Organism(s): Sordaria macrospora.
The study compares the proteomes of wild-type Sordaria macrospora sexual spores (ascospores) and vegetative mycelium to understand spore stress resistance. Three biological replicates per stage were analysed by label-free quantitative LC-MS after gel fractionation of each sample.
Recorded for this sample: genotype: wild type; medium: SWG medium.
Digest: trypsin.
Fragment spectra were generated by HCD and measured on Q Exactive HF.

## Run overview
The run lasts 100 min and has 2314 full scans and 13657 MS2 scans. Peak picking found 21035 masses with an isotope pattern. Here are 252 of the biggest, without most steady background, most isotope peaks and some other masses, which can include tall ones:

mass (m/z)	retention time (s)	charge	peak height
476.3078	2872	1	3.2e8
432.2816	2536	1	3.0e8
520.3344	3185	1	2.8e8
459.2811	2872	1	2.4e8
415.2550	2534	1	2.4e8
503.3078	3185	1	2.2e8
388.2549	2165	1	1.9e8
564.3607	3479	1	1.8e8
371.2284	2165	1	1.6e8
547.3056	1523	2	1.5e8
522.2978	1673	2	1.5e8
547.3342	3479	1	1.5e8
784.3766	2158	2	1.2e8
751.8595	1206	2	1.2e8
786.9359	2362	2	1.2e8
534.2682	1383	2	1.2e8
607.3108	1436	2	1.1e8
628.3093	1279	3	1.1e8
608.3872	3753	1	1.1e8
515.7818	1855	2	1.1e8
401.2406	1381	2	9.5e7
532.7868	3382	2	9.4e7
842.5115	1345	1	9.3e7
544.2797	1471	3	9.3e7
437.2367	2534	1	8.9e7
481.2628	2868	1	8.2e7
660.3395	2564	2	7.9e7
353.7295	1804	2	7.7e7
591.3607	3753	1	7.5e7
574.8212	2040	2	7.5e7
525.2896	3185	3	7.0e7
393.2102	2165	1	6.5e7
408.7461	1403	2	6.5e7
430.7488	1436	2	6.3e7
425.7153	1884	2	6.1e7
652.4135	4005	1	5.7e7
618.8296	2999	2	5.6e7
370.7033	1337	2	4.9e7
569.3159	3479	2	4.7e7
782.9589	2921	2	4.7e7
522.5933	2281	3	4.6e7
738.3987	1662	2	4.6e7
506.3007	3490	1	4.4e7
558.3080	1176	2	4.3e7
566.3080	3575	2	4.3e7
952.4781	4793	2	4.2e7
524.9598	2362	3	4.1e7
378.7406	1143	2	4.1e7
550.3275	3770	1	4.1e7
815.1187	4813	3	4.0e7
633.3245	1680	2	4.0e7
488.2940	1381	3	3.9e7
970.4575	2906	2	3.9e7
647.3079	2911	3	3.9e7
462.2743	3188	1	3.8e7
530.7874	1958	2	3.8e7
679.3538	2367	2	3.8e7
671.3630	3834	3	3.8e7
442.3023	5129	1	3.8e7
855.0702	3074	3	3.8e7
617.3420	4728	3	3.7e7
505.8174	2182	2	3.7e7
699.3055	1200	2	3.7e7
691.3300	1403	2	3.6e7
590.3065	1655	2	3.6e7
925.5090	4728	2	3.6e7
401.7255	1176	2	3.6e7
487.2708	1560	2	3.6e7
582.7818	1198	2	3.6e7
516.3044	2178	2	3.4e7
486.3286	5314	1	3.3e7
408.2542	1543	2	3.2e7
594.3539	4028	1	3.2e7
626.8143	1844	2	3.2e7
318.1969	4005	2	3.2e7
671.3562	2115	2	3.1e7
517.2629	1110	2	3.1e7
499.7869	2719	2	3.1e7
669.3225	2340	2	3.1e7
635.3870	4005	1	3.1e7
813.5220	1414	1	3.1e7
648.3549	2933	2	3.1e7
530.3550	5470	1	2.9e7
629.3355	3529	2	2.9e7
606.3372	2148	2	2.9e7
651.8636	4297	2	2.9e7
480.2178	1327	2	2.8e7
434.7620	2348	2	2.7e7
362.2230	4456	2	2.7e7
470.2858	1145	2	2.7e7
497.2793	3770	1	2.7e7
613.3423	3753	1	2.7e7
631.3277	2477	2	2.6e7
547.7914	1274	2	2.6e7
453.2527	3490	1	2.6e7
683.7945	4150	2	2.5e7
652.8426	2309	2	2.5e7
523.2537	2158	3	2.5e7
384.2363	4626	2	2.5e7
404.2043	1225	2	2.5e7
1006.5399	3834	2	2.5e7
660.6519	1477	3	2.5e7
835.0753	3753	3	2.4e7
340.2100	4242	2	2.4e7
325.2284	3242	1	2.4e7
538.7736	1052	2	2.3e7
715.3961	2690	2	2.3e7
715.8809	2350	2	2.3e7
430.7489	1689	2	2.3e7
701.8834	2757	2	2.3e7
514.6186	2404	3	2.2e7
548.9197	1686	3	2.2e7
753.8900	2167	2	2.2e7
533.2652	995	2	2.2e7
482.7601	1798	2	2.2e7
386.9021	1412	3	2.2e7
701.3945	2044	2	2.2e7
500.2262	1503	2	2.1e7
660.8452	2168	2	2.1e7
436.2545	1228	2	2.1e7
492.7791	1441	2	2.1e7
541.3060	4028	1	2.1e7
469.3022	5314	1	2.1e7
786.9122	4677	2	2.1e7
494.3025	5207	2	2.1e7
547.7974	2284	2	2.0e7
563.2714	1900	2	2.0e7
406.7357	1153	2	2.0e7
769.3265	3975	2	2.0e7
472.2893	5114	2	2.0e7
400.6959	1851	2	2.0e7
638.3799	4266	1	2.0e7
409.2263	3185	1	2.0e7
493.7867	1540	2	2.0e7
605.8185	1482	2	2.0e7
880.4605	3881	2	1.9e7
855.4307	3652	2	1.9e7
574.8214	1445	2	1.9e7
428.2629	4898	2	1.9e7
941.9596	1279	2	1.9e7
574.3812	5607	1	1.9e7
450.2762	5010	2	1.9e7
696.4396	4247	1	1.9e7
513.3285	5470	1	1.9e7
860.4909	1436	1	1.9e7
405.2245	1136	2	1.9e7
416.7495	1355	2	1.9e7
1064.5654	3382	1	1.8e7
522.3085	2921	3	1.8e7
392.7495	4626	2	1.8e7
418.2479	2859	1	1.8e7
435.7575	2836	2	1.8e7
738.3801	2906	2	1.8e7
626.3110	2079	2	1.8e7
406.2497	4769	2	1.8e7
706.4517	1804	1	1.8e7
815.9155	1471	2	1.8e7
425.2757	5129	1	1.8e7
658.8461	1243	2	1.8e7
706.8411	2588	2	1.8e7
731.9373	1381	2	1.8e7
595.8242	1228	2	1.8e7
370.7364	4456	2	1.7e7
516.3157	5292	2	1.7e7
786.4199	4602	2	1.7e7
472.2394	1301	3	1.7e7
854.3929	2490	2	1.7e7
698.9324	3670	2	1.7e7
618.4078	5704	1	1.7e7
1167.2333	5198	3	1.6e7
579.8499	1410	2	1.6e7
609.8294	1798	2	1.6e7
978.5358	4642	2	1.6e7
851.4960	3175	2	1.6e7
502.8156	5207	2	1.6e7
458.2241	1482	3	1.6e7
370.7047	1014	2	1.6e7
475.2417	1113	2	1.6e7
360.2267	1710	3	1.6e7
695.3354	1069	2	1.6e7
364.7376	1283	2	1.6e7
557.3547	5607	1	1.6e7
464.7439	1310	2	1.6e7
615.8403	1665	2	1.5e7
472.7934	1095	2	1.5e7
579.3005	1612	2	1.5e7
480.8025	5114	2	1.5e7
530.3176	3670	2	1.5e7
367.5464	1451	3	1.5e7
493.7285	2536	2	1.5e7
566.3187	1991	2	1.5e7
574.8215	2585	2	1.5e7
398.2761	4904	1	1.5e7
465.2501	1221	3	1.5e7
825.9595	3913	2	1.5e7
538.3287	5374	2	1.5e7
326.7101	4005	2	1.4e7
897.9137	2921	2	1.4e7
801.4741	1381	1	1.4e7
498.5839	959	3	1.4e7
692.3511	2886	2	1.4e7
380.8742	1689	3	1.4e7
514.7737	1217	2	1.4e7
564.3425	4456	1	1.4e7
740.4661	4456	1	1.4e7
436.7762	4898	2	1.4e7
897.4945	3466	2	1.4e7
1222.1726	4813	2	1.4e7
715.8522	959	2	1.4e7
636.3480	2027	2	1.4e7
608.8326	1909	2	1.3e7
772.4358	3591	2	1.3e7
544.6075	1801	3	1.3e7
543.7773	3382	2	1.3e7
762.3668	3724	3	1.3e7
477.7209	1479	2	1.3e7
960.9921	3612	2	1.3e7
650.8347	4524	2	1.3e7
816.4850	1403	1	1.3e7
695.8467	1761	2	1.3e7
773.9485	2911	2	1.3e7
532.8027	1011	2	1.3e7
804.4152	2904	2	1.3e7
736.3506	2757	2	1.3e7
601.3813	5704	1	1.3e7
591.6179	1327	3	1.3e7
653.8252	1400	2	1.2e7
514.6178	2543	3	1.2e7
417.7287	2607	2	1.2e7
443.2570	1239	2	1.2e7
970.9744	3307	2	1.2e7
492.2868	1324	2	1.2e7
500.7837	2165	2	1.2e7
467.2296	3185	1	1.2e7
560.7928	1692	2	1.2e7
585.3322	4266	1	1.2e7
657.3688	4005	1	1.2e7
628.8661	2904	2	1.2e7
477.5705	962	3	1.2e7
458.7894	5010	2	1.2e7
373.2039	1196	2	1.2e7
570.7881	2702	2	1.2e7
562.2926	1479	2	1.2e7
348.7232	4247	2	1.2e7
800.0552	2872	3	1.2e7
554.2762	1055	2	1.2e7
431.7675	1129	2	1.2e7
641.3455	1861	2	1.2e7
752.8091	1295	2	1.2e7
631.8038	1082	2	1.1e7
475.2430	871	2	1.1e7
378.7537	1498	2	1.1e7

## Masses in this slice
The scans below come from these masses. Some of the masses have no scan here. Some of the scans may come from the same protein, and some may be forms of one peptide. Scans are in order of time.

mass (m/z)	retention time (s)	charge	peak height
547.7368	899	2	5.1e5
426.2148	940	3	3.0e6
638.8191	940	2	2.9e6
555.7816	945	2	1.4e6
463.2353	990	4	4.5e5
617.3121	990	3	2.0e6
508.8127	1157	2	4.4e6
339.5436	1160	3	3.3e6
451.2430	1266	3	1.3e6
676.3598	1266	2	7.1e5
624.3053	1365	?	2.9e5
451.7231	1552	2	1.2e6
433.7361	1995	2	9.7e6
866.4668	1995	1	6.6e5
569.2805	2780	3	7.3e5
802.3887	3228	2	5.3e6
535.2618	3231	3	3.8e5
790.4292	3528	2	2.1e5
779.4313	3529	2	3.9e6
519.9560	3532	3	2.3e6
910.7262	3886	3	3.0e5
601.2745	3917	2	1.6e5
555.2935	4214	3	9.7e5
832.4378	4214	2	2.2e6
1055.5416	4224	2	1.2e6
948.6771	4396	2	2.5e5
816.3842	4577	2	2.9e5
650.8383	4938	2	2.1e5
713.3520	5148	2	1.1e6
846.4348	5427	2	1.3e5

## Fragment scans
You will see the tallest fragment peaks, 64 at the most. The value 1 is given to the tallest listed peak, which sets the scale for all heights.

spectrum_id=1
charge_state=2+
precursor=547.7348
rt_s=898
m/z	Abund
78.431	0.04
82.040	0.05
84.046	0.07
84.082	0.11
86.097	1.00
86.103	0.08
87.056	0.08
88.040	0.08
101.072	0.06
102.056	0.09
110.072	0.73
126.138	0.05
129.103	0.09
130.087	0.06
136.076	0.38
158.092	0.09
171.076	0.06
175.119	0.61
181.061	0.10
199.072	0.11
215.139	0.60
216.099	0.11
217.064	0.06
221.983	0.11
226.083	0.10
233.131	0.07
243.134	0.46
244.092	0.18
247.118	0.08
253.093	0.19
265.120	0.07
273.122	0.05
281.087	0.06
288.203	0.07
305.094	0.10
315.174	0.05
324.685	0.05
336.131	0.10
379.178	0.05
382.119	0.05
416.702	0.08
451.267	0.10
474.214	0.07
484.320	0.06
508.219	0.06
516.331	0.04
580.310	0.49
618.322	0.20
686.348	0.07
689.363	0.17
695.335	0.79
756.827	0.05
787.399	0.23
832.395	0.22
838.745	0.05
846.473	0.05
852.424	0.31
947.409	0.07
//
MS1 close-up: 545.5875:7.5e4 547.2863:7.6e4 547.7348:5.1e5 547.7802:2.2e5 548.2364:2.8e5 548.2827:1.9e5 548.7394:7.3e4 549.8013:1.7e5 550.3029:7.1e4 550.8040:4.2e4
Marked peaks: 175.119: y1+ +R; 288.203: y2+ +I; 451.267: y3+ +Y; 580.310: y4+ +E; 695.335: y5+ +D; 832.395: y6+ +H; 416.702: y6++; 474.214: y7++ +D; 158.092: y1-NH3+; 199.072: b2-CH4SO+; 336.131: b3-CH4SO+; 382.119: b3-H2O+; 253.093: DH internal; 84.046: immonium E-H2O; 86.097: immonium L/I; 88.040: immonium D; 102.056: immonium E; 110.072: immonium H; 136.076: immonium Y
Putative peptide: M(ox)DHDEYIR [99%]

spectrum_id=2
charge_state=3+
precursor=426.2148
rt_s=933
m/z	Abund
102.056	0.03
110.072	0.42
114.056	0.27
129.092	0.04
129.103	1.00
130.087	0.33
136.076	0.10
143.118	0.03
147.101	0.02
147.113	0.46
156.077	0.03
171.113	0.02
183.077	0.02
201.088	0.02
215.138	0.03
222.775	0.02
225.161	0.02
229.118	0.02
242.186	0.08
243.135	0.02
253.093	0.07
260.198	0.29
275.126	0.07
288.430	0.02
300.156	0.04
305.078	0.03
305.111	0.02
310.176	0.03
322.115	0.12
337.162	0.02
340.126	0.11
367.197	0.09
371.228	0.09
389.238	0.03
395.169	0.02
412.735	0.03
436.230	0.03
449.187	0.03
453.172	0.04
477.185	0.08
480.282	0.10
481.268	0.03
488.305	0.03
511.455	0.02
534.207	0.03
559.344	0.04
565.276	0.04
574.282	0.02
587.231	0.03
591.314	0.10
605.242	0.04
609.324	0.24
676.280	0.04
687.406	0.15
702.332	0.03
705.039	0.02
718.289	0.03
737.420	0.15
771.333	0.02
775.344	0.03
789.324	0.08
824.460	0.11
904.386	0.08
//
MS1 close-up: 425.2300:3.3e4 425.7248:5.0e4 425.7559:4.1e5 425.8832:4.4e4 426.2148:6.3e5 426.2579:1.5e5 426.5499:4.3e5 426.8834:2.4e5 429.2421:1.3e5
Marked peaks: 147.113: y1+ +K; 260.198: y2+ +L; 389.238: y3+ +E; 488.305: y4+ +V; 559.344: y5+ +A; 687.406: y7+ +GA; 824.460: y8+ +H; 412.735: y8++; 481.268: y9++ +H; 114.056: b1+ +(ac)-A; 201.088: b2+ +S; 453.172: b4+ +DH; 718.289: b7+ +HGA; 789.324: b8+ +A; 395.169: b8++; 129.103: y1-H2O+; 130.087: y1-NH3+; 242.186: y2-H2O+; 371.228: y3-H2O+; 183.077: b2-H2O+; 143.118: AV-CO internal; 171.113: AV internal; 215.138: EL-CO internal; 229.118: VE internal; 243.135: EL internal; 253.093: DH internal; 275.126: HH internal; 300.156: AVE internal; 322.115: SDH-H2O internal; 337.162: HGAA internal; 340.126: SDH internal; 477.185: SDHH internal; 102.056: immonium E; 110.072: immonium H
Putative peptide: (ac)-ASDHHGAAVELK [99%]

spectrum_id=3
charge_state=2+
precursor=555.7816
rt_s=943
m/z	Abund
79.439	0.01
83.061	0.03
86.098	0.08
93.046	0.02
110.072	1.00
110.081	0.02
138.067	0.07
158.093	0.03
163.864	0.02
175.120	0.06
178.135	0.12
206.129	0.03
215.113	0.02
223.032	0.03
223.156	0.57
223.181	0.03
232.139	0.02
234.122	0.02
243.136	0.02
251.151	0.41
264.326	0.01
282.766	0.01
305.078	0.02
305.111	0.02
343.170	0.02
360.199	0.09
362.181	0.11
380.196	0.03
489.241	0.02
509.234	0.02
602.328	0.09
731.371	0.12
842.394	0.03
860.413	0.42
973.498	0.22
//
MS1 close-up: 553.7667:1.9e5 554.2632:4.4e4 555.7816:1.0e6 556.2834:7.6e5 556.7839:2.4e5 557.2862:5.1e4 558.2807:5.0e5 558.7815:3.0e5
Marked peaks: 175.120: y1+ +R; 232.139: y2+ +G; 360.199: y3+ +Q; 489.241: y4+ +E; 602.328: y5+ +L; 731.371: y6+ +E; 860.413: y7+ +E; 973.498: y8+ +L; 251.151: b2+ +HL; 380.196: b3+ +E; 509.234: b4+ +E; 158.093: y1-NH3+; 215.113: y2-NH3+; 343.170: y3-NH3+; 842.394: y7-H2O+; 362.181: b3-H2O+; 223.156: a2+; 243.136: LE internal; 86.098: immonium L/I; 110.072: immonium H
Putative peptide: HLEELEQGR [99%]

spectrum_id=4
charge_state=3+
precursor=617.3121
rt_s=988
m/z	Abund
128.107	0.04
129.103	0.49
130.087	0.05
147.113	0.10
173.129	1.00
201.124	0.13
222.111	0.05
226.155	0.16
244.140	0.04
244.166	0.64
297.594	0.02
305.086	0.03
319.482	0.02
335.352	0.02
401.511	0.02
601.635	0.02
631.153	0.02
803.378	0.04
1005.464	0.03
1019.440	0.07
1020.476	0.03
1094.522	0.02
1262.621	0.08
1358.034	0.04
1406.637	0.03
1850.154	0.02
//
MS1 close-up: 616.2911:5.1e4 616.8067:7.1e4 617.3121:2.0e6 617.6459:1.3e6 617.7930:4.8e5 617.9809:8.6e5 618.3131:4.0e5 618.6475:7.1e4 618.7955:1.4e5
Marked peaks: 147.113: y1+ +K; 244.166: y2+ +P; 803.378: y7+; 1094.522: y9+ +YK; 1262.621: y11+ +PA; 201.124: b2+ +SL; 1406.637: b13+; 129.103: y1-H2O+; 130.087: y1-NH3+; 226.155: y2-H2O+; 173.129: a2+
Putative peptide: SLDGSKPAYKEDDTVPK [90%]

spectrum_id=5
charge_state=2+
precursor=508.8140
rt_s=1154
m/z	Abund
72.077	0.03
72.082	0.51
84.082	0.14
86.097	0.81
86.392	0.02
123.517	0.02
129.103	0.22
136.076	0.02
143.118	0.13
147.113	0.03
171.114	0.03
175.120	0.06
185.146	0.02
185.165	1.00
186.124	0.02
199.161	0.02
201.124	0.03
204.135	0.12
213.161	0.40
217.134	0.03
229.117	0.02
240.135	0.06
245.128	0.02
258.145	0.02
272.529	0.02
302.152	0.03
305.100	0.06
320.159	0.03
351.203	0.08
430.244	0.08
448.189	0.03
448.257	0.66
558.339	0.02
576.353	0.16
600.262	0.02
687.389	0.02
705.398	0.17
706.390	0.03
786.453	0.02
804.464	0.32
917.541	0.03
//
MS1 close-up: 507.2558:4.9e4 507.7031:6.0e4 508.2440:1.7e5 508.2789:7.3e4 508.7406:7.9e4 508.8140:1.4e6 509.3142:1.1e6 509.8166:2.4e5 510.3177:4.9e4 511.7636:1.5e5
Marked peaks: 147.113: y1+ +K; 204.135: y2+ +G; 351.203: y3+ +F; 448.257: y4+ +P; 576.353: y5+ +K; 705.398: y6+ +E; 804.464: y7+ +V; 917.541: y8+ +I; 213.161: b2+ +VI; 129.103: y1-H2O+; 186.124: y2-H2O+; 430.244: y4-H2O+; 687.389: y6-H2O+; 786.453: y7-H2O+; 185.165: a2+; 201.124: VE-CO internal; 217.134: PF-CO internal; 229.117: VE internal; 240.135: EK-H2O internal; 245.128: PF internal; 258.145: EK internal; 302.152: PFG internal; 72.082: immonium V; 84.082: immonium K-NH3; 86.097: immonium L/I
Putative peptide: VIVEKPFGK [99%]

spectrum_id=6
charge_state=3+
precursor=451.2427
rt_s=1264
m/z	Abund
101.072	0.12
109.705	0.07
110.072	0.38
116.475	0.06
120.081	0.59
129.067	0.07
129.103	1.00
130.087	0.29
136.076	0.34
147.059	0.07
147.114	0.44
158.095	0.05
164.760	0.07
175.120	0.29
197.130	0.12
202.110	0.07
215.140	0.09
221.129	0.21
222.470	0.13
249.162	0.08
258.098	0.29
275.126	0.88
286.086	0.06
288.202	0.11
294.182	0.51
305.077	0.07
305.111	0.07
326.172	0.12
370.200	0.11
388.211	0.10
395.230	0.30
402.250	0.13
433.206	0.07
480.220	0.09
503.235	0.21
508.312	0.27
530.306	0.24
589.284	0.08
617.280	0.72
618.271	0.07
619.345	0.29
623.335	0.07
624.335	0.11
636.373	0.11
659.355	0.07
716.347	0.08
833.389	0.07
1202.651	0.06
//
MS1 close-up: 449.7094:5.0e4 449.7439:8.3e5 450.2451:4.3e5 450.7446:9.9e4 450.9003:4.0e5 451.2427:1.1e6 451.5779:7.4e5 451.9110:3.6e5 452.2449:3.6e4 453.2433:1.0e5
Marked peaks: 147.114: y1+ +K; 294.182: y2+ +F; 395.230: y3+ +T; 508.312: y4+ +I; 636.373: y5+ +Q; 275.126: b2+ +HH; 388.211: b3+ +I; 503.235: b4+ +D; 617.280: b5+ +N; 716.347: b6+ +V; 129.103: y1-H2O+; 130.087: y1-NH3+; 619.345: y5-NH3+; 370.200: b3-H2O+; 589.284: a5+; 197.130: IT-H2O internal; 215.140: IT internal; 480.220: HIDN internal; 101.072: immonium Q; 110.072: immonium H; 120.081: immonium F
Putative peptide: HHIDNVQITFK [99%]

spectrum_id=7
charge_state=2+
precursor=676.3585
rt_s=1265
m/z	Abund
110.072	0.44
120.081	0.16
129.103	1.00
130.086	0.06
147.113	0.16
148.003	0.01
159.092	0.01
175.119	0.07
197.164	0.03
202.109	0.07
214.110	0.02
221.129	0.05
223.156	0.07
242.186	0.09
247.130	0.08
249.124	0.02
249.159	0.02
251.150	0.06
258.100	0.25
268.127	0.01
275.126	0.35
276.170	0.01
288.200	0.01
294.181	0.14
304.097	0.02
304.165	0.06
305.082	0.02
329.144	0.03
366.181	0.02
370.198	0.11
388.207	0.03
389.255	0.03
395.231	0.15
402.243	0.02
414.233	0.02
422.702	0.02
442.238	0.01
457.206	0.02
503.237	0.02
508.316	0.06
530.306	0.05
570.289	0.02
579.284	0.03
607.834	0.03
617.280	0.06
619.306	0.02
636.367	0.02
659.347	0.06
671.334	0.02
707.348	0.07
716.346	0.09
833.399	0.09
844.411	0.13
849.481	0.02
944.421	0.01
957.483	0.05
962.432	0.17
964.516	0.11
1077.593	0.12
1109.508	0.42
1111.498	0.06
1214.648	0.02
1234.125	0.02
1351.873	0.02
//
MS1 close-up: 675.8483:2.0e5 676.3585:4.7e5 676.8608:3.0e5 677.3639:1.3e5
The same neutral mass as scan 6, at another charge and at about the same time. The peaks in common include that scan's b4+, b5+, b6+, y1+, y2+, y3+, y4+ and y5+.
Marked peaks: 147.113: y1+ +K; 294.181: y2+ +F; 395.231: y3+ +T; 508.316: y4+ +I; 636.367: y5+ +Q; 849.481: y7+ +NV; 964.516: y8+ +D; 1077.593: y9+ +I; 1214.648: y10+ +H; 607.834: y10++; 275.126: b2+ +HH; 388.207: b3+ +I; 503.237: b4+ +D; 617.280: b5+ +N; 716.346: b6+ +V; 844.411: b7+ +Q; 422.702: b7++; 957.483: b8+ +I; 129.103: y1-H2O+; 130.086: y1-NH3+; 276.170: y2-H2O+; 530.306: y9-H2O++; 370.198: b3-H2O+; 247.130: a2+; 221.129: TF-CO internal; 223.156: HI-CO internal; 249.124: TF internal; 251.150: HI internal; 329.144: DNV internal; 366.181: HID internal; 457.206: DNVQ internal; 110.072: immonium H; 120.081: immonium F
Putative peptide: HHIDNVQITFK [99%]

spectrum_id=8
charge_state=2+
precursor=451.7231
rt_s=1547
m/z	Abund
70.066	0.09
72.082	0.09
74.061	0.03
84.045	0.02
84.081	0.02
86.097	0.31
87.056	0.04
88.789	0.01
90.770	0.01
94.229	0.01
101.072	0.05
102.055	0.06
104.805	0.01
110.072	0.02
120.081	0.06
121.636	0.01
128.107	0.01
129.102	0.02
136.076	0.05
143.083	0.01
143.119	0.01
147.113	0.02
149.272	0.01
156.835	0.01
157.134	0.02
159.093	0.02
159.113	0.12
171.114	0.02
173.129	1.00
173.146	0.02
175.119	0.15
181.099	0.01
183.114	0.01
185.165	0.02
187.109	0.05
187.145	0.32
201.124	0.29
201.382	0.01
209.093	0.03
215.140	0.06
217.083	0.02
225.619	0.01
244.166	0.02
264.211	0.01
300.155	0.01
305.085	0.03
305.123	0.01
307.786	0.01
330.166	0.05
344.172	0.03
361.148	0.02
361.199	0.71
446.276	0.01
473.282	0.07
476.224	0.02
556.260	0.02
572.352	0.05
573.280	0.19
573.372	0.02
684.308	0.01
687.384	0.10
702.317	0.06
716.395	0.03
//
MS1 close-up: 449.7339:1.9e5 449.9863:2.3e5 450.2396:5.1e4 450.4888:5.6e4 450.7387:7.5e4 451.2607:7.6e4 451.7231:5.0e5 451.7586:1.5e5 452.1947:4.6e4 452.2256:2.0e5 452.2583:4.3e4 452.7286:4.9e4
Marked peaks: 175.119: y1+ +R; 361.199: y2+ +W; 476.224: y3+ +D; 573.280: y4+ +P; 702.317: y5+ +E; 201.124: b2+ +SL; 330.166: b3+ +E; 344.172: y2-NH3+; 684.308: y5-H2O+; 183.114: b2-H2O+; 173.129: a2+; 70.066: immonium P; 84.045: immonium E-H2O; 86.097: immonium L/I; 102.055: immonium E; 159.093: immonium W
Putative peptide: SLEPDWR [99%]

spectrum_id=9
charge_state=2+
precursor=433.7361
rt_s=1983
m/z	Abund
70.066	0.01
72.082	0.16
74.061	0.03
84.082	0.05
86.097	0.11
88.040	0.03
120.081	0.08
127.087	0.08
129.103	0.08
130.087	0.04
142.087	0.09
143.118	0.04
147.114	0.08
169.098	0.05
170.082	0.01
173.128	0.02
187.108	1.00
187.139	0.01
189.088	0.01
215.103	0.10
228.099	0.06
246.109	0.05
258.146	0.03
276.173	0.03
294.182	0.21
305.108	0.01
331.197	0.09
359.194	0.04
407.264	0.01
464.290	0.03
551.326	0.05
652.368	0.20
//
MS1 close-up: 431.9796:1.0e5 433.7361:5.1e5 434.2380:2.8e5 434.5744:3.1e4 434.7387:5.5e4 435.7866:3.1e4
Marked peaks: 147.114: y1+ +K; 294.182: y2+ +F; 407.264: y3+ +I; 464.290: y4+ +G; 551.326: y5+ +S; 652.368: y6+ +T; 215.103: b2+ +DV; 129.103: y1-H2O+; 130.087: y1-NH3+; 276.173: y2-H2O+; 88.040: a1+; 187.108: a2+; 189.088: TS internal; 228.099: TSG-H2O internal; 246.109: TSG internal; 258.146: SGI internal; 359.194: TSGI internal; 72.082: immonium V; 74.061: immonium T; 84.082: immonium K-NH3; 86.097: immonium L/I; 120.081: immonium F
Putative peptide: DVTSGIFK [99%]

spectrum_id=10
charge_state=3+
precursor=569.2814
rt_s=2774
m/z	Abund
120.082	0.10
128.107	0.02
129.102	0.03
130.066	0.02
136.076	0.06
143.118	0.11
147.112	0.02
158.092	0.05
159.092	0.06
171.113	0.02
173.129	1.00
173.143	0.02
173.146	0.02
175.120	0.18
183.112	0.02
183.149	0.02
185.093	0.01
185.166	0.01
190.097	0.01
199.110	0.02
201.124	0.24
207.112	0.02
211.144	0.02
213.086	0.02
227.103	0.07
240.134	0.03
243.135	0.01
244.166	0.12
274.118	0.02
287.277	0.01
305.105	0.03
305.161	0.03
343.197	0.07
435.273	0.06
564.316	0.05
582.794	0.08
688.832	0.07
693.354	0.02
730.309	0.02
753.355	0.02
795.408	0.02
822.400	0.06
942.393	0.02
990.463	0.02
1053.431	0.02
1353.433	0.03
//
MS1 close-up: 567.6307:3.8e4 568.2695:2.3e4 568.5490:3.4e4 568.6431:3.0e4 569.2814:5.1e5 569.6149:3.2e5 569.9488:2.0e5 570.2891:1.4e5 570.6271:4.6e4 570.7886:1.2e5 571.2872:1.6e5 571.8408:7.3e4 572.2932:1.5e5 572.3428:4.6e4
Marked peaks: 175.120: y1+ +R; 435.273: y3+ +IF; 564.316: y4+ +E; 693.354: y5+ +E; 822.400: y6+ +E; 582.794: y8++ +WR; 688.832: y10++ +PD; 753.355: y11++ +E; 201.124: b2+ +SL; 158.092: y1-NH3+; 305.161: y2-NH3+; 183.112: b2-H2O+; 173.129: a2+; 185.093: PD-CO internal; 199.110: EP-CO internal; 213.086: PD internal; 227.103: EP internal; 243.135: LE internal; 120.082: immonium F; 159.092: immonium W
Putative peptide: SLEPDWREEEIFR [99%]

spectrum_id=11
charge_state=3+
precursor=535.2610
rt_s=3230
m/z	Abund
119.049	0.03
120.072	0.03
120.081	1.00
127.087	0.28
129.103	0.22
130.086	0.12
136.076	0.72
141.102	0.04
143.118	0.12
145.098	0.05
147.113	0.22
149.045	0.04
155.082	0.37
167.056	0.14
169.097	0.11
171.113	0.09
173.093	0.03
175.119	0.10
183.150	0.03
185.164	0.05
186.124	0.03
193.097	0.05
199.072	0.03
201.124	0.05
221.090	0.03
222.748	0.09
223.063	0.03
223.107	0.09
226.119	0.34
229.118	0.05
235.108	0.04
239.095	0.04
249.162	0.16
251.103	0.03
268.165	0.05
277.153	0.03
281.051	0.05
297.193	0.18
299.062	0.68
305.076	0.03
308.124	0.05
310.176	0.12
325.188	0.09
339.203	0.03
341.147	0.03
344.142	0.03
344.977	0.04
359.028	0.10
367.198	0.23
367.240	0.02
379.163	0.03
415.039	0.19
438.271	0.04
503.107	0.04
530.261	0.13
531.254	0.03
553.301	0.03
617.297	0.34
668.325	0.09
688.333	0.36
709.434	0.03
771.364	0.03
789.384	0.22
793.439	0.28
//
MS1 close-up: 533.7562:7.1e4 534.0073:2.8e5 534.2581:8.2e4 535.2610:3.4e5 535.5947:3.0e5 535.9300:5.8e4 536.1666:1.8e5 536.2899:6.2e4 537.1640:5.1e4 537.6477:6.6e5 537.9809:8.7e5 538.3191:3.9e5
Marked peaks: 147.113: y1+ +K; 310.176: y2+ +Y; 367.198: y3+ +G; 530.261: y4+ +Y; 617.297: y5+ +S; 688.333: y6+ +A; 789.384: y7+ +T; 155.082: b2+ +GP; 226.119: b3+ +A; 325.188: b4+ +V; 438.271: b5+ +L; 553.301: b6+ +D; 668.325: b7+ +D; 129.103: y1-H2O+; 130.086: y1-NH3+; 771.364: y7-H2O+; 127.087: a2+; 297.193: a4+; 141.102: PA-CO internal; 143.118: AV-CO internal; 145.098: TA-CO internal; 169.097: PA internal; 171.113: AV internal; 173.093: TA internal; 193.097: YG-CO internal; 201.124: LD-CO internal; 221.090: YG internal; 223.107: SY-CO internal; 229.118: LD internal; 251.103: SY internal; 268.165: PAV internal; 308.124: SYG internal; 379.163: ASYG internal; 120.081: immonium F; 136.076: immonium Y
Putative peptide: GPAVLDDFTASYGYK [99%]

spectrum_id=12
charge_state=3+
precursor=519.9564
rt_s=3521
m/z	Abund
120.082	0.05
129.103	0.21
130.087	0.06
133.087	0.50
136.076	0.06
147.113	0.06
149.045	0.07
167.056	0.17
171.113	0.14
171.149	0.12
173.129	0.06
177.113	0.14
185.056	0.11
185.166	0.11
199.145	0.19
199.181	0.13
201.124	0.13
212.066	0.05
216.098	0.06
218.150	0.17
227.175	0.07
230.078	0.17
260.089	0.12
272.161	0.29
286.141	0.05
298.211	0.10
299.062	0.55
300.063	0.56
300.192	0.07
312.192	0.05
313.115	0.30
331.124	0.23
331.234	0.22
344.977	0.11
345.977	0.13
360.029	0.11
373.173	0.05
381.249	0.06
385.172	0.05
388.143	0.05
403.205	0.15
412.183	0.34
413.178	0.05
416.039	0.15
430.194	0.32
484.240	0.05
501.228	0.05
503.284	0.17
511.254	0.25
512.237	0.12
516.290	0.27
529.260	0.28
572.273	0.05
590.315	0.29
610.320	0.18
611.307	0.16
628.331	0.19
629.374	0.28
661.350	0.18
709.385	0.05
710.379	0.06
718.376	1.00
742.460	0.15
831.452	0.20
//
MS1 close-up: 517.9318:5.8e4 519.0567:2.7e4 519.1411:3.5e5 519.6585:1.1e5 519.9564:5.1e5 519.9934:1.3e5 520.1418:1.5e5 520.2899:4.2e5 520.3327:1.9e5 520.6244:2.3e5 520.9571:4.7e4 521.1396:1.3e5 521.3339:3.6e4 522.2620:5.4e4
Marked peaks: 147.113: y1+ +K; 218.150: y2+ +A; 331.234: y3+ +L; 503.284: y5+ +GD; 590.315: y6+ +S; 661.350: y7+ +A; 718.376: y8+ +G; 831.452: y9+ +L; 230.078: b2+ +DN; 331.124: b3+ +T; 430.194: b4+ +V; 529.260: b5+ +V; 628.331: b6+ +V; 129.103: y1-H2O+; 130.087: y1-NH3+; 201.124: y2-NH3+; 212.066: b2-H2O+; 313.115: b3-H2O+; 412.183: b4-H2O+; 511.254: b5-H2O+; 512.237: b5-NH3+; 610.320: b6-H2O+; 611.307: b6-NH3+; 709.385: b7-H2O+; 710.379: b7-NH3+; 171.113: LG internal; 171.149: VV-CO internal; 199.145: VV internal; 216.098: NT internal; 260.089: SGD internal; 286.141: GDL internal; 298.211: VVV internal; 300.192: TVV internal; 373.173: SGDL internal
Putative peptide: DNTVVVVLGASGDLAK [99%]

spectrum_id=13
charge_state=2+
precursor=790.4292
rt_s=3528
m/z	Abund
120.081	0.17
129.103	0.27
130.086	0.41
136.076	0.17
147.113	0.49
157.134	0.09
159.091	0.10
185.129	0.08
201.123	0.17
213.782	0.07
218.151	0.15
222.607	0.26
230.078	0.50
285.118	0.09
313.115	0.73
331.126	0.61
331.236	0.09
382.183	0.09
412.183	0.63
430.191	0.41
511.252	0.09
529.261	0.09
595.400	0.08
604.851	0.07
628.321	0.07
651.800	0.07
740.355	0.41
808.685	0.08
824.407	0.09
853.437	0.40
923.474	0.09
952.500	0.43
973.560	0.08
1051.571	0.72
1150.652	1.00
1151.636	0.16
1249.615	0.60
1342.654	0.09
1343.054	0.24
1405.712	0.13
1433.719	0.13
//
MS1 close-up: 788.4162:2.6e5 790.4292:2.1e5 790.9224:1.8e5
Against scan 12, the neutral mass is about 22.00 Da heavier. Shared peaks include scan 12's b2+, b3+, b4+, b5+, b6+, y1+, y2+ and y3+. Moved by the same mass: scan 12's y8+ to 740.355, y9+ to 853.437.
Marked peaks: 147.113: y1+ +K; 218.151: y2+ +A; 331.236: y3+ +L; 740.355: y8+; 853.437: y9+ +L; 952.500: y10+ +V; 1051.571: y11+ +V; 1150.652: y12+ +V; 230.078: b2+ +DN; 331.126: b3+ +T; 430.191: b4+ +V; 529.261: b5+ +V; 628.321: b6+ +V; 1249.615: b13+; 1433.719: b15+ +LA; 129.103: y1-H2O+; 130.086: y1-NH3+; 201.123: y2-NH3+; 313.115: b3-H2O+; 412.183: b4-H2O+; 511.252: b5-H2O+; 157.134: LA-CO internal; 185.129: LA internal
Putative peptide: DNTVVVVLGASGDLAK with a sodium ion in place of a proton (+21.982 Da) (unlocalised) [90%]

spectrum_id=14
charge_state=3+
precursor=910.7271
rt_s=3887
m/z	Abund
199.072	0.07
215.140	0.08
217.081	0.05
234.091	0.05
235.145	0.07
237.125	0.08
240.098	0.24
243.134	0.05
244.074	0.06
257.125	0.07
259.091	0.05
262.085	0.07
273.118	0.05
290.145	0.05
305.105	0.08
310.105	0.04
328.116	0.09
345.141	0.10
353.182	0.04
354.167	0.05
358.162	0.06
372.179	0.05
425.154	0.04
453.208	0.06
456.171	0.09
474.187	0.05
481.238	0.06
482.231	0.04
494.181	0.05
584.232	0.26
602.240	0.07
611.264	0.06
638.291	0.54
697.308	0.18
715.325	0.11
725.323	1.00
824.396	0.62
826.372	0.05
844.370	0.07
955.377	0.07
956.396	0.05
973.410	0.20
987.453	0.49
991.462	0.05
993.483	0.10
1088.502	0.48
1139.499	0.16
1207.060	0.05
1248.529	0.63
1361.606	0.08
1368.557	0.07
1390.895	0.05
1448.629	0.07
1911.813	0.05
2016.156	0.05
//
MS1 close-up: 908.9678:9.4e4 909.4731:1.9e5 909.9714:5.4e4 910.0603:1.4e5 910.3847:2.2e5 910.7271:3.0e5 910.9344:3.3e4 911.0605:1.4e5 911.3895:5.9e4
Marked peaks: 290.145: y2+ +DR; 453.208: y3+ +Y; 638.291: y5+ +GQ; 725.323: y6+ +S; 824.396: y7+ +V; 987.453: y8+ +Y; 1088.502: y9+ +T; 1248.529: y10+ +C(cam); 1361.606: y11+ +I; 1448.629: y12+ +S; 217.081: b2+ +ES; 474.187: b4+ +EQ; 602.240: b5+ +Q; 715.325: b6+ +L; 844.370: b7+ +E; 973.410: b8+ +E; 273.118: y2-NH3+; 199.072: b2-H2O+; 328.116: b3-H2O+; 456.171: b4-H2O+; 584.232: b5-H2O+; 697.308: b6-H2O+; 956.396: b8-NH3+; 215.140: LE-CO internal; 234.091: C(cam)T-CO internal; 243.134: LE internal; 244.074: C(cam)T-H2O internal; 257.125: QQ internal; 259.091: EE internal; 262.085: C(cam)T internal; 345.141: SEQ internal; 354.167: LEE-H2O internal; 372.179: LEE internal
Putative peptide: ESEQQLEEFC(cam)SIC(cam)TYVSGQYDR as its M+2 isotope [99%]

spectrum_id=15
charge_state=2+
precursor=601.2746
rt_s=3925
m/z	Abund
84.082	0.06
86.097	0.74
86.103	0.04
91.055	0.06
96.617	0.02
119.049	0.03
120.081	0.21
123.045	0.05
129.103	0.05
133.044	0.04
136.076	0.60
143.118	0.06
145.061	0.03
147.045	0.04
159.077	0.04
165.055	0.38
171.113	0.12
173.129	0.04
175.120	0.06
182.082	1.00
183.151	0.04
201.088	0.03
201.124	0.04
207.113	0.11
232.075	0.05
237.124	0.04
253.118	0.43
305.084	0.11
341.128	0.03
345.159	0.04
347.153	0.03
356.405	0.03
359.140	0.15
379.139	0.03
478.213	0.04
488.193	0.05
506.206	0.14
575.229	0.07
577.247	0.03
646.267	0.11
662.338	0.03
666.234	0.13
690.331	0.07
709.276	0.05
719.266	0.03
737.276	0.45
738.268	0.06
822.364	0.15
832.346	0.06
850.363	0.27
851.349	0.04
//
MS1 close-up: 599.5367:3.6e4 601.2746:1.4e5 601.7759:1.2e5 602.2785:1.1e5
Marked peaks: 182.082: y1+ +Y; 253.118: y2+ +A; 359.140: b3+ +C(cam)PT; 506.206: b4+ +F; 666.234: b5+ +C(cam); 737.276: b6+ +A; 850.363: b7+ +L; 341.128: b3-H2O+; 488.193: b4-H2O+; 719.266: b6-H2O+; 832.346: b7-H2O+; 133.044: a1+; 478.213: a4+; 709.276: a6+; 822.364: a7+; 143.118: VA-CO internal; 171.113: VA internal; 232.075: C(cam)A internal; 345.159: C(cam)AL internal; 577.247: PTFC(cam)A internal; 690.331: PTFC(cam)AL internal; 86.097: immonium L/I; 120.081: immonium F; 136.076: immonium Y
Putative peptide: C(cam)PTFC(cam)ALVAY [99%]

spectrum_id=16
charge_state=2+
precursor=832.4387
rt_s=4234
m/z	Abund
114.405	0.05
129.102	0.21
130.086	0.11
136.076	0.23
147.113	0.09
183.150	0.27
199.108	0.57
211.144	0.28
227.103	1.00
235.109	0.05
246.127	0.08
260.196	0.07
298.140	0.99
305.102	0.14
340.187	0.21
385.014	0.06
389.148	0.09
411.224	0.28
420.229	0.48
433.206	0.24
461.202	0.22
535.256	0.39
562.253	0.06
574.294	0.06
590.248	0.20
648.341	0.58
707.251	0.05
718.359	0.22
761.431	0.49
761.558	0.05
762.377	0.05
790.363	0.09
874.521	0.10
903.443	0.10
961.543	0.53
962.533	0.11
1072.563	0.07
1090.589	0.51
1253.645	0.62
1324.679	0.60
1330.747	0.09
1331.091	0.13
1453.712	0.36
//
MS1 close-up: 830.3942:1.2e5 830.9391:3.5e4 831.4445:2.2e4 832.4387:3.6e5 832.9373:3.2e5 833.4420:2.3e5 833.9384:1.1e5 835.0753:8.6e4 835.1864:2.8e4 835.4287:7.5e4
Marked peaks: 147.113: y1+ +K; 260.196: y2+ +L; 420.229: y3+ +C(cam); 535.256: y4+ +D; 648.341: y5+ +L; 761.431: y6+ +I; 874.521: y7+ +L; 961.543: y8+ +S; 1090.589: y9+ +E; 1253.645: y10+ +Y; 1324.679: y11+ +A; 1453.712: y12+ +E; 211.144: b2+ +IP; 340.187: b3+ +E; 411.224: b4+ +A; 574.294: b5+ +Y; 790.363: b7+ +ES; 903.443: b8+ +L; 129.102: y1-H2O+; 130.086: y1-NH3+; 1072.563: y9-H2O+; 718.359: y12-H2O++; 183.150: a2+; 199.108: PE-CO internal; 227.103: PE internal; 235.109: AY internal; 298.140: PEA internal; 389.148: LDC(cam) internal; 461.202: PEAY internal; 590.248: PEAYE internal; 136.076: immonium Y
Putative peptide: IPEAYESLILDC(cam)LK [99%]

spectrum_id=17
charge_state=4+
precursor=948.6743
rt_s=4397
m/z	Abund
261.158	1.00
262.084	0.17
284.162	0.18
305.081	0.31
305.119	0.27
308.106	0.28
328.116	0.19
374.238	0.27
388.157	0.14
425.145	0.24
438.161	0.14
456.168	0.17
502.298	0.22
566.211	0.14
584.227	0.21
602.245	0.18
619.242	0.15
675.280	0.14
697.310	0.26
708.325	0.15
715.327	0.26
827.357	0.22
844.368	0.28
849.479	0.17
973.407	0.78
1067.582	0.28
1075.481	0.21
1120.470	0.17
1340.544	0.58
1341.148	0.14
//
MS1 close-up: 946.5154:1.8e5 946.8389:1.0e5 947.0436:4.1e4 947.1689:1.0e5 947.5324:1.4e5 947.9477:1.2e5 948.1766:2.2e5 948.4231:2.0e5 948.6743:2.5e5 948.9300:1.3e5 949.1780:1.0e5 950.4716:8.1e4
Marked peaks: 261.158: y2+ +NK; 374.238: y3+ +L; 502.298: y4+ +Q; 849.479: y7+ +SFL; 602.245: b5+; 715.327: b6+ +L; 844.368: b7+ +E; 973.407: b8+ +E; 1120.470: b9+ +F; 328.116: b3-H2O+; 456.168: b4-H2O+; 584.227: b5-H2O+; 697.310: b6-H2O+; 827.357: b7-NH3+; 262.084: C(cam)T internal; 308.106: FC(cam) internal; 425.145: C(cam)TY internal
Putative peptide: ESEQQLEEFC(cam)SIC(cam)TYVSGQYDRDDSFLQLNK as its M+3 isotope [70%]; or ESEQQLEEFC(cam)SIC(cam)TYVSGQ(deam)YDRDDSFLQLNK as its M+2 isotope [15%]

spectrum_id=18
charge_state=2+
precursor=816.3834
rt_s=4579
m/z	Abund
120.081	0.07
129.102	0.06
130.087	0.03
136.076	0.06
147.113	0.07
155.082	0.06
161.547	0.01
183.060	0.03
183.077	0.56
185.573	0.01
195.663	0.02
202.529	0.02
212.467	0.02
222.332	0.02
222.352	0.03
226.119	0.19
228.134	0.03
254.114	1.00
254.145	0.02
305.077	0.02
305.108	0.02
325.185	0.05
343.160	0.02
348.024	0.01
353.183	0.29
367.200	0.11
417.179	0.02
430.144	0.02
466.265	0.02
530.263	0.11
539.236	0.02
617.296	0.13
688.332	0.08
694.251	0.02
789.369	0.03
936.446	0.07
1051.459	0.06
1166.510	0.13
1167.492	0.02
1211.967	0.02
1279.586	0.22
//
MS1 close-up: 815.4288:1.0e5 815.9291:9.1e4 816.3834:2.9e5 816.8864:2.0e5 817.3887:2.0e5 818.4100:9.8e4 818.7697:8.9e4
Against scan 11, the neutral mass is about 27.99 Da heavier. Shared peaks include that scan's y1+, y3+, y4+, y5+ and y6+. Shifted by that mass: scan 11's b2+ to 183.077, b3+ to 254.114, b4+ to 353.183, b5+ to 466.265.
Marked peaks: 147.113: y1+ +K; 367.200: y3+ +GY; 530.263: y4+ +Y; 617.296: y5+ +S; 688.332: y6+ +A; 936.446: y8+ +FT; 1166.510: y10+ +DD; 1279.586: y11+ +L; 183.077: b2+ +(fo)-GP; 254.114: b3+ +A; 353.183: b4+ +V; 466.265: b5+ +L; 129.102: y1-H2O+; 130.087: y1-NH3+; 155.082: a2+; 226.119: a3+; 325.185: a4+; 120.081: immonium F; 136.076: immonium Y
Putative peptide: (fo)-GPAVLDDFTASYGYK [85%]

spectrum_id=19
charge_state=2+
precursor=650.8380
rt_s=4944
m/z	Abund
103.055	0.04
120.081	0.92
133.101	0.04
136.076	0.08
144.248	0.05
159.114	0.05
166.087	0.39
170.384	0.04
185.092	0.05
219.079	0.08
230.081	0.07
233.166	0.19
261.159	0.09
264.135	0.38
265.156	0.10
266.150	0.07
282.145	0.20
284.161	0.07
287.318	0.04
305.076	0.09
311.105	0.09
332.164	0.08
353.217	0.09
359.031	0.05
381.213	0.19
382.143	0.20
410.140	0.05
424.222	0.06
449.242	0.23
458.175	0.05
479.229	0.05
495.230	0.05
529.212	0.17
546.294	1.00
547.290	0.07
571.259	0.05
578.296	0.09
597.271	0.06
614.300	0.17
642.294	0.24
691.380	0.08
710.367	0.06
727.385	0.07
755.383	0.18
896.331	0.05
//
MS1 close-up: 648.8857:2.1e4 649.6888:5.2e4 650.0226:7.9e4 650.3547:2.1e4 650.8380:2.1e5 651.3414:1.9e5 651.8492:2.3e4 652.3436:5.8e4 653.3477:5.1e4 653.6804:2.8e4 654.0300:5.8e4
Marked peaks: 166.087: y1+ +F; 265.156: y2+ +V; 449.242: y4+ +PS; 546.294: y5+ +P; 261.159: b2+ +LF; 424.222: b3+ +Y; 571.259: b4+ +M(ox); 642.294: b5+ +A; 755.383: b6+ +L; 578.296: b5-CH4SO+; 691.380: b6-CH4SO+; 233.166: a2+; 614.300: a5+; 727.385: a6+; 185.092: PS internal; 219.079: M(ox)A internal; 264.135: PPS-H2O internal; 266.150: PSV-H2O internal; 282.145: PPS internal; 284.161: PSV internal; 311.105: YM(ox) internal; 332.164: M(ox)AL internal; 381.213: PPSV internal; 382.143: YM(ox)A internal; 458.175: FYM(ox) internal; 495.230: YM(ox)AL internal; 529.212: FYM(ox)A internal; 120.081: immonium F; 136.076: immonium Y
Putative peptide: LFYM(ox)ALPPSVF [99%]

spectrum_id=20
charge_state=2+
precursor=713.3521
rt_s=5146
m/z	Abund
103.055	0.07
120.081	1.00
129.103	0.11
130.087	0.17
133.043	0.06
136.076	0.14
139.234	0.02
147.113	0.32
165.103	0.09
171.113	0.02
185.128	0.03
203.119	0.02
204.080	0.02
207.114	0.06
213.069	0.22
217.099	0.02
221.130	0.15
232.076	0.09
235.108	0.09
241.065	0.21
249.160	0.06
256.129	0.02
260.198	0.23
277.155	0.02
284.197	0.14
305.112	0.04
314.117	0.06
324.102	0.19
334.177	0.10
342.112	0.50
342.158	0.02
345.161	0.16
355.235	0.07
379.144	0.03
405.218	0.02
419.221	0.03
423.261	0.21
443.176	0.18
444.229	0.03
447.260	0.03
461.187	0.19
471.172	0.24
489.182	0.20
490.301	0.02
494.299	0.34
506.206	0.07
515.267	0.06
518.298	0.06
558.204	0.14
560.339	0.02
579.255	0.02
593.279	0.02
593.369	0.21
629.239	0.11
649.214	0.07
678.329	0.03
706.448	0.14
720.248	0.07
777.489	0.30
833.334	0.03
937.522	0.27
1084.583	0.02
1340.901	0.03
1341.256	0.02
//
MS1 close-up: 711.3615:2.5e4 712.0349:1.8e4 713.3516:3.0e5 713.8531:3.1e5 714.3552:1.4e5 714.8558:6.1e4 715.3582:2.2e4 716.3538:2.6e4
Marked peaks: 147.113: y1+ +K; 260.198: y2+ +I; 423.261: y3+ +Y; 494.299: y4+ +A; 593.369: y5+ +V; 706.448: y6+ +L; 777.489: y7+ +A; 937.522: y8+ +C(cam); 1084.583: y9+ +F; 241.065: b2+ +C(pyrocam)P; 342.112: b3+ +T; 489.182: b4+ +F; 649.214: b5+ +C(cam); 720.248: b6+ +A; 833.334: b7+ +L; 129.103: y1-H2O+; 130.087: y1-NH3+; 324.102: b3-H2O+; 471.172: b4-H2O+; 213.069: a2+; 314.117: a3+; 461.187: a4+; 171.113: VA internal; 185.128: AL internal; 204.080: C(cam)A-CO internal; 207.114: AY-CO internal; 232.076: C(cam)A internal; 235.108: AY internal; 249.160: YI-CO internal; 277.155: YI internal; 284.197: ALV internal; 334.177: VAY internal; 345.161: C(cam)AL internal; 355.235: ALVA internal; 379.144: FC(cam)A internal; 444.229: C(cam)ALV internal; 447.260: LVAY internal; 506.206: PTFC(cam) internal; 120.081: immonium F; 133.043: immonium C(cam); 136.076: immonium Y
Putative peptide: C(pyrocam)PTFC(cam)ALVAYIK [75%]

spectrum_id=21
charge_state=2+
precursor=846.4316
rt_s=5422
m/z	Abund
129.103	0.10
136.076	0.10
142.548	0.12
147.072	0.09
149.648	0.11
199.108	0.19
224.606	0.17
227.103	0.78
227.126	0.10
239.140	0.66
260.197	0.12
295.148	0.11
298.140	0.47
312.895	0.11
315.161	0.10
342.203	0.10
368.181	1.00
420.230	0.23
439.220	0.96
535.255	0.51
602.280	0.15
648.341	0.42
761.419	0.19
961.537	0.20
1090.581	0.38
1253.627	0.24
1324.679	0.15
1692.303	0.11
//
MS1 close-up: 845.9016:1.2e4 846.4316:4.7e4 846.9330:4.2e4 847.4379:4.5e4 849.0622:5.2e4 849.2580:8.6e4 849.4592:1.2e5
Against scan 16, the neutral mass is about 27.99 Da heavier. Shared peaks include that scan's y3+, y4+, y5+, y6+, y8+, y9+, y10+ and y11+. Moved by the same mass: scan 16's b3+ to 368.181, b4+ to 439.220, b5+ to 602.280.
Marked peaks: 260.197: y2+ +LK; 420.230: y3+ +C(cam); 535.255: y4+ +D; 648.341: y5+ +L; 761.419: y6+ +I; 961.537: y8+ +SL; 1090.581: y9+ +E; 1253.627: y10+ +Y; 1324.679: y11+ +A; 239.140: b2+ +(fo)-IP; 368.181: b3+ +E; 439.220: b4+ +A; 602.280: b5+ +Y; 129.103: y1-H2O+; 199.108: PE-CO internal; 227.103: PE internal; 298.140: PEA internal; 342.203: ILD internal; 136.076: immonium Y
Putative peptide: (fo)-IPEAYESLILDC(cam)LK [90%]

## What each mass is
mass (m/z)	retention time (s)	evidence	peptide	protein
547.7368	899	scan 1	M(ox)DHDEYIR	Glucose-6-phosphate 1-dehydrogenase (A0A8S8ZYY3)
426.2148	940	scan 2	(ac)-ASDHHGAAVELK	Glucose-6-phosphate 1-dehydrogenase (A0A8S8ZYY3)
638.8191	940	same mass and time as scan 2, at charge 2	(ac)-ASDHHGAAVELK	Glucose-6-phosphate 1-dehydrogenase (A0A8S8ZYY3)
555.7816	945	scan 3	HLEELEQGR	Glucose-6-phosphate 1-dehydrogenase (A0A8S8ZYY3)
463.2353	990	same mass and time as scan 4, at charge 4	SLDGSKPAYKEDDTVPK	Glucose-6-phosphate 1-dehydrogenase (A0A8S8ZYY3)
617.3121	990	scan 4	SLDGSKPAYKEDDTVPK	Glucose-6-phosphate 1-dehydrogenase (A0A8S8ZYY3)
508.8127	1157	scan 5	VIVEKPFGK	Glucose-6-phosphate 1-dehydrogenase (A0A8S8ZYY3)
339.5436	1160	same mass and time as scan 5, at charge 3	VIVEKPFGK	Glucose-6-phosphate 1-dehydrogenase (A0A8S8ZYY3)
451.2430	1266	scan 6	HHIDNVQITFK	Glucose-6-phosphate 1-dehydrogenase (A0A8S8ZYY3)
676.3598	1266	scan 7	HHIDNVQITFK	Glucose-6-phosphate 1-dehydrogenase (A0A8S8ZYY3)
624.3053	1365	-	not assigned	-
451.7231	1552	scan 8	SLEPDWR	Glucose-6-phosphate 1-dehydrogenase (A0A8S8ZYY3)
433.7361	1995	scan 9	DVTSGIFK	Glucose-6-phosphate 1-dehydrogenase (A0A8S8ZYY3)
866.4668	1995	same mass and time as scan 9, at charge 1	DVTSGIFK	Glucose-6-phosphate 1-dehydrogenase (A0A8S8ZYY3)
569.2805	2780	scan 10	SLEPDWREEEIFR	Glucose-6-phosphate 1-dehydrogenase (A0A8S8ZYY3)
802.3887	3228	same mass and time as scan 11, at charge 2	GPAVLDDFTASYGYK	Glucose-6-phosphate 1-dehydrogenase (A0A8S8ZYY3)
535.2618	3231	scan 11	GPAVLDDFTASYGYK	Glucose-6-phosphate 1-dehydrogenase (A0A8S8ZYY3)
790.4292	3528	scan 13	DNTVVVVLGASGDLAK with a sodium ion in place of a proton (+21.982 Da) (unlocalised)	Glucose-6-phosphate 1-dehydrogenase (A0A8S8ZYY3)
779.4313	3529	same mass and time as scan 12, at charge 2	DNTVVVVLGASGDLAK	Glucose-6-phosphate 1-dehydrogenase (A0A8S8ZYY3)
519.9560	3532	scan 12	DNTVVVVLGASGDLAK	Glucose-6-phosphate 1-dehydrogenase (A0A8S8ZYY3)
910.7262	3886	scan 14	ESEQQLEEFC(cam)SIC(cam)TYVSGQYDR as its M+2 isotope	Glucose-6-phosphate 1-dehydrogenase (A0A8S8ZYY3)
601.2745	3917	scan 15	C(cam)PTFC(cam)ALVAY	Glucose-6-phosphate 1-dehydrogenase (A0A8S8ZYY3)
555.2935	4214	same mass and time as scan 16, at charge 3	IPEAYESLILDC(cam)LK	Glucose-6-phosphate 1-dehydrogenase (A0A8S8ZYY3)
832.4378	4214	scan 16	IPEAYESLILDC(cam)LK	Glucose-6-phosphate 1-dehydrogenase (A0A8S8ZYY3)
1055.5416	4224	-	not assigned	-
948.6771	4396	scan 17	ESEQQLEEFC(cam)SIC(cam)TYVSGQYDRDDSFLQLNK as its M+3 isotope (uncertain)	Glucose-6-phosphate 1-dehydrogenase (A0A8S8ZYY3)
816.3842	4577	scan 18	(fo)-GPAVLDDFTASYGYK	Glucose-6-phosphate 1-dehydrogenase (A0A8S8ZYY3)
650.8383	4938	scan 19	LFYM(ox)ALPPSVF	Glucose-6-phosphate 1-dehydrogenase (A0A8S8ZYY3)
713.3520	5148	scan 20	C(pyrocam)PTFC(cam)ALVAYIK (uncertain)	Glucose-6-phosphate 1-dehydrogenase (A0A8S8ZYY3), if the peptide is right
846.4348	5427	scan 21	(fo)-IPEAYESLILDC(cam)LK	Glucose-6-phosphate 1-dehydrogenase (A0A8S8ZYY3)

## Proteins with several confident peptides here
- Scans 1, 2, 3, 4, 5, 6, 7, 8, 9, 10, 11, 12, 13, 14, 15, 16, 17, 18, 19 and 21: 16 peptides of Glucose-6-phosphate 1-dehydrogenase (SMACR_04606, A0A8S8ZYY3). These scans cover residues 2-29, 59-66, 78-117, 123-133, 153-161, 172-184, 214-224, 297-313, 317-326, 358-365, 415-428 and 471-485 of its 506 residues. Scan 20 may belong here too.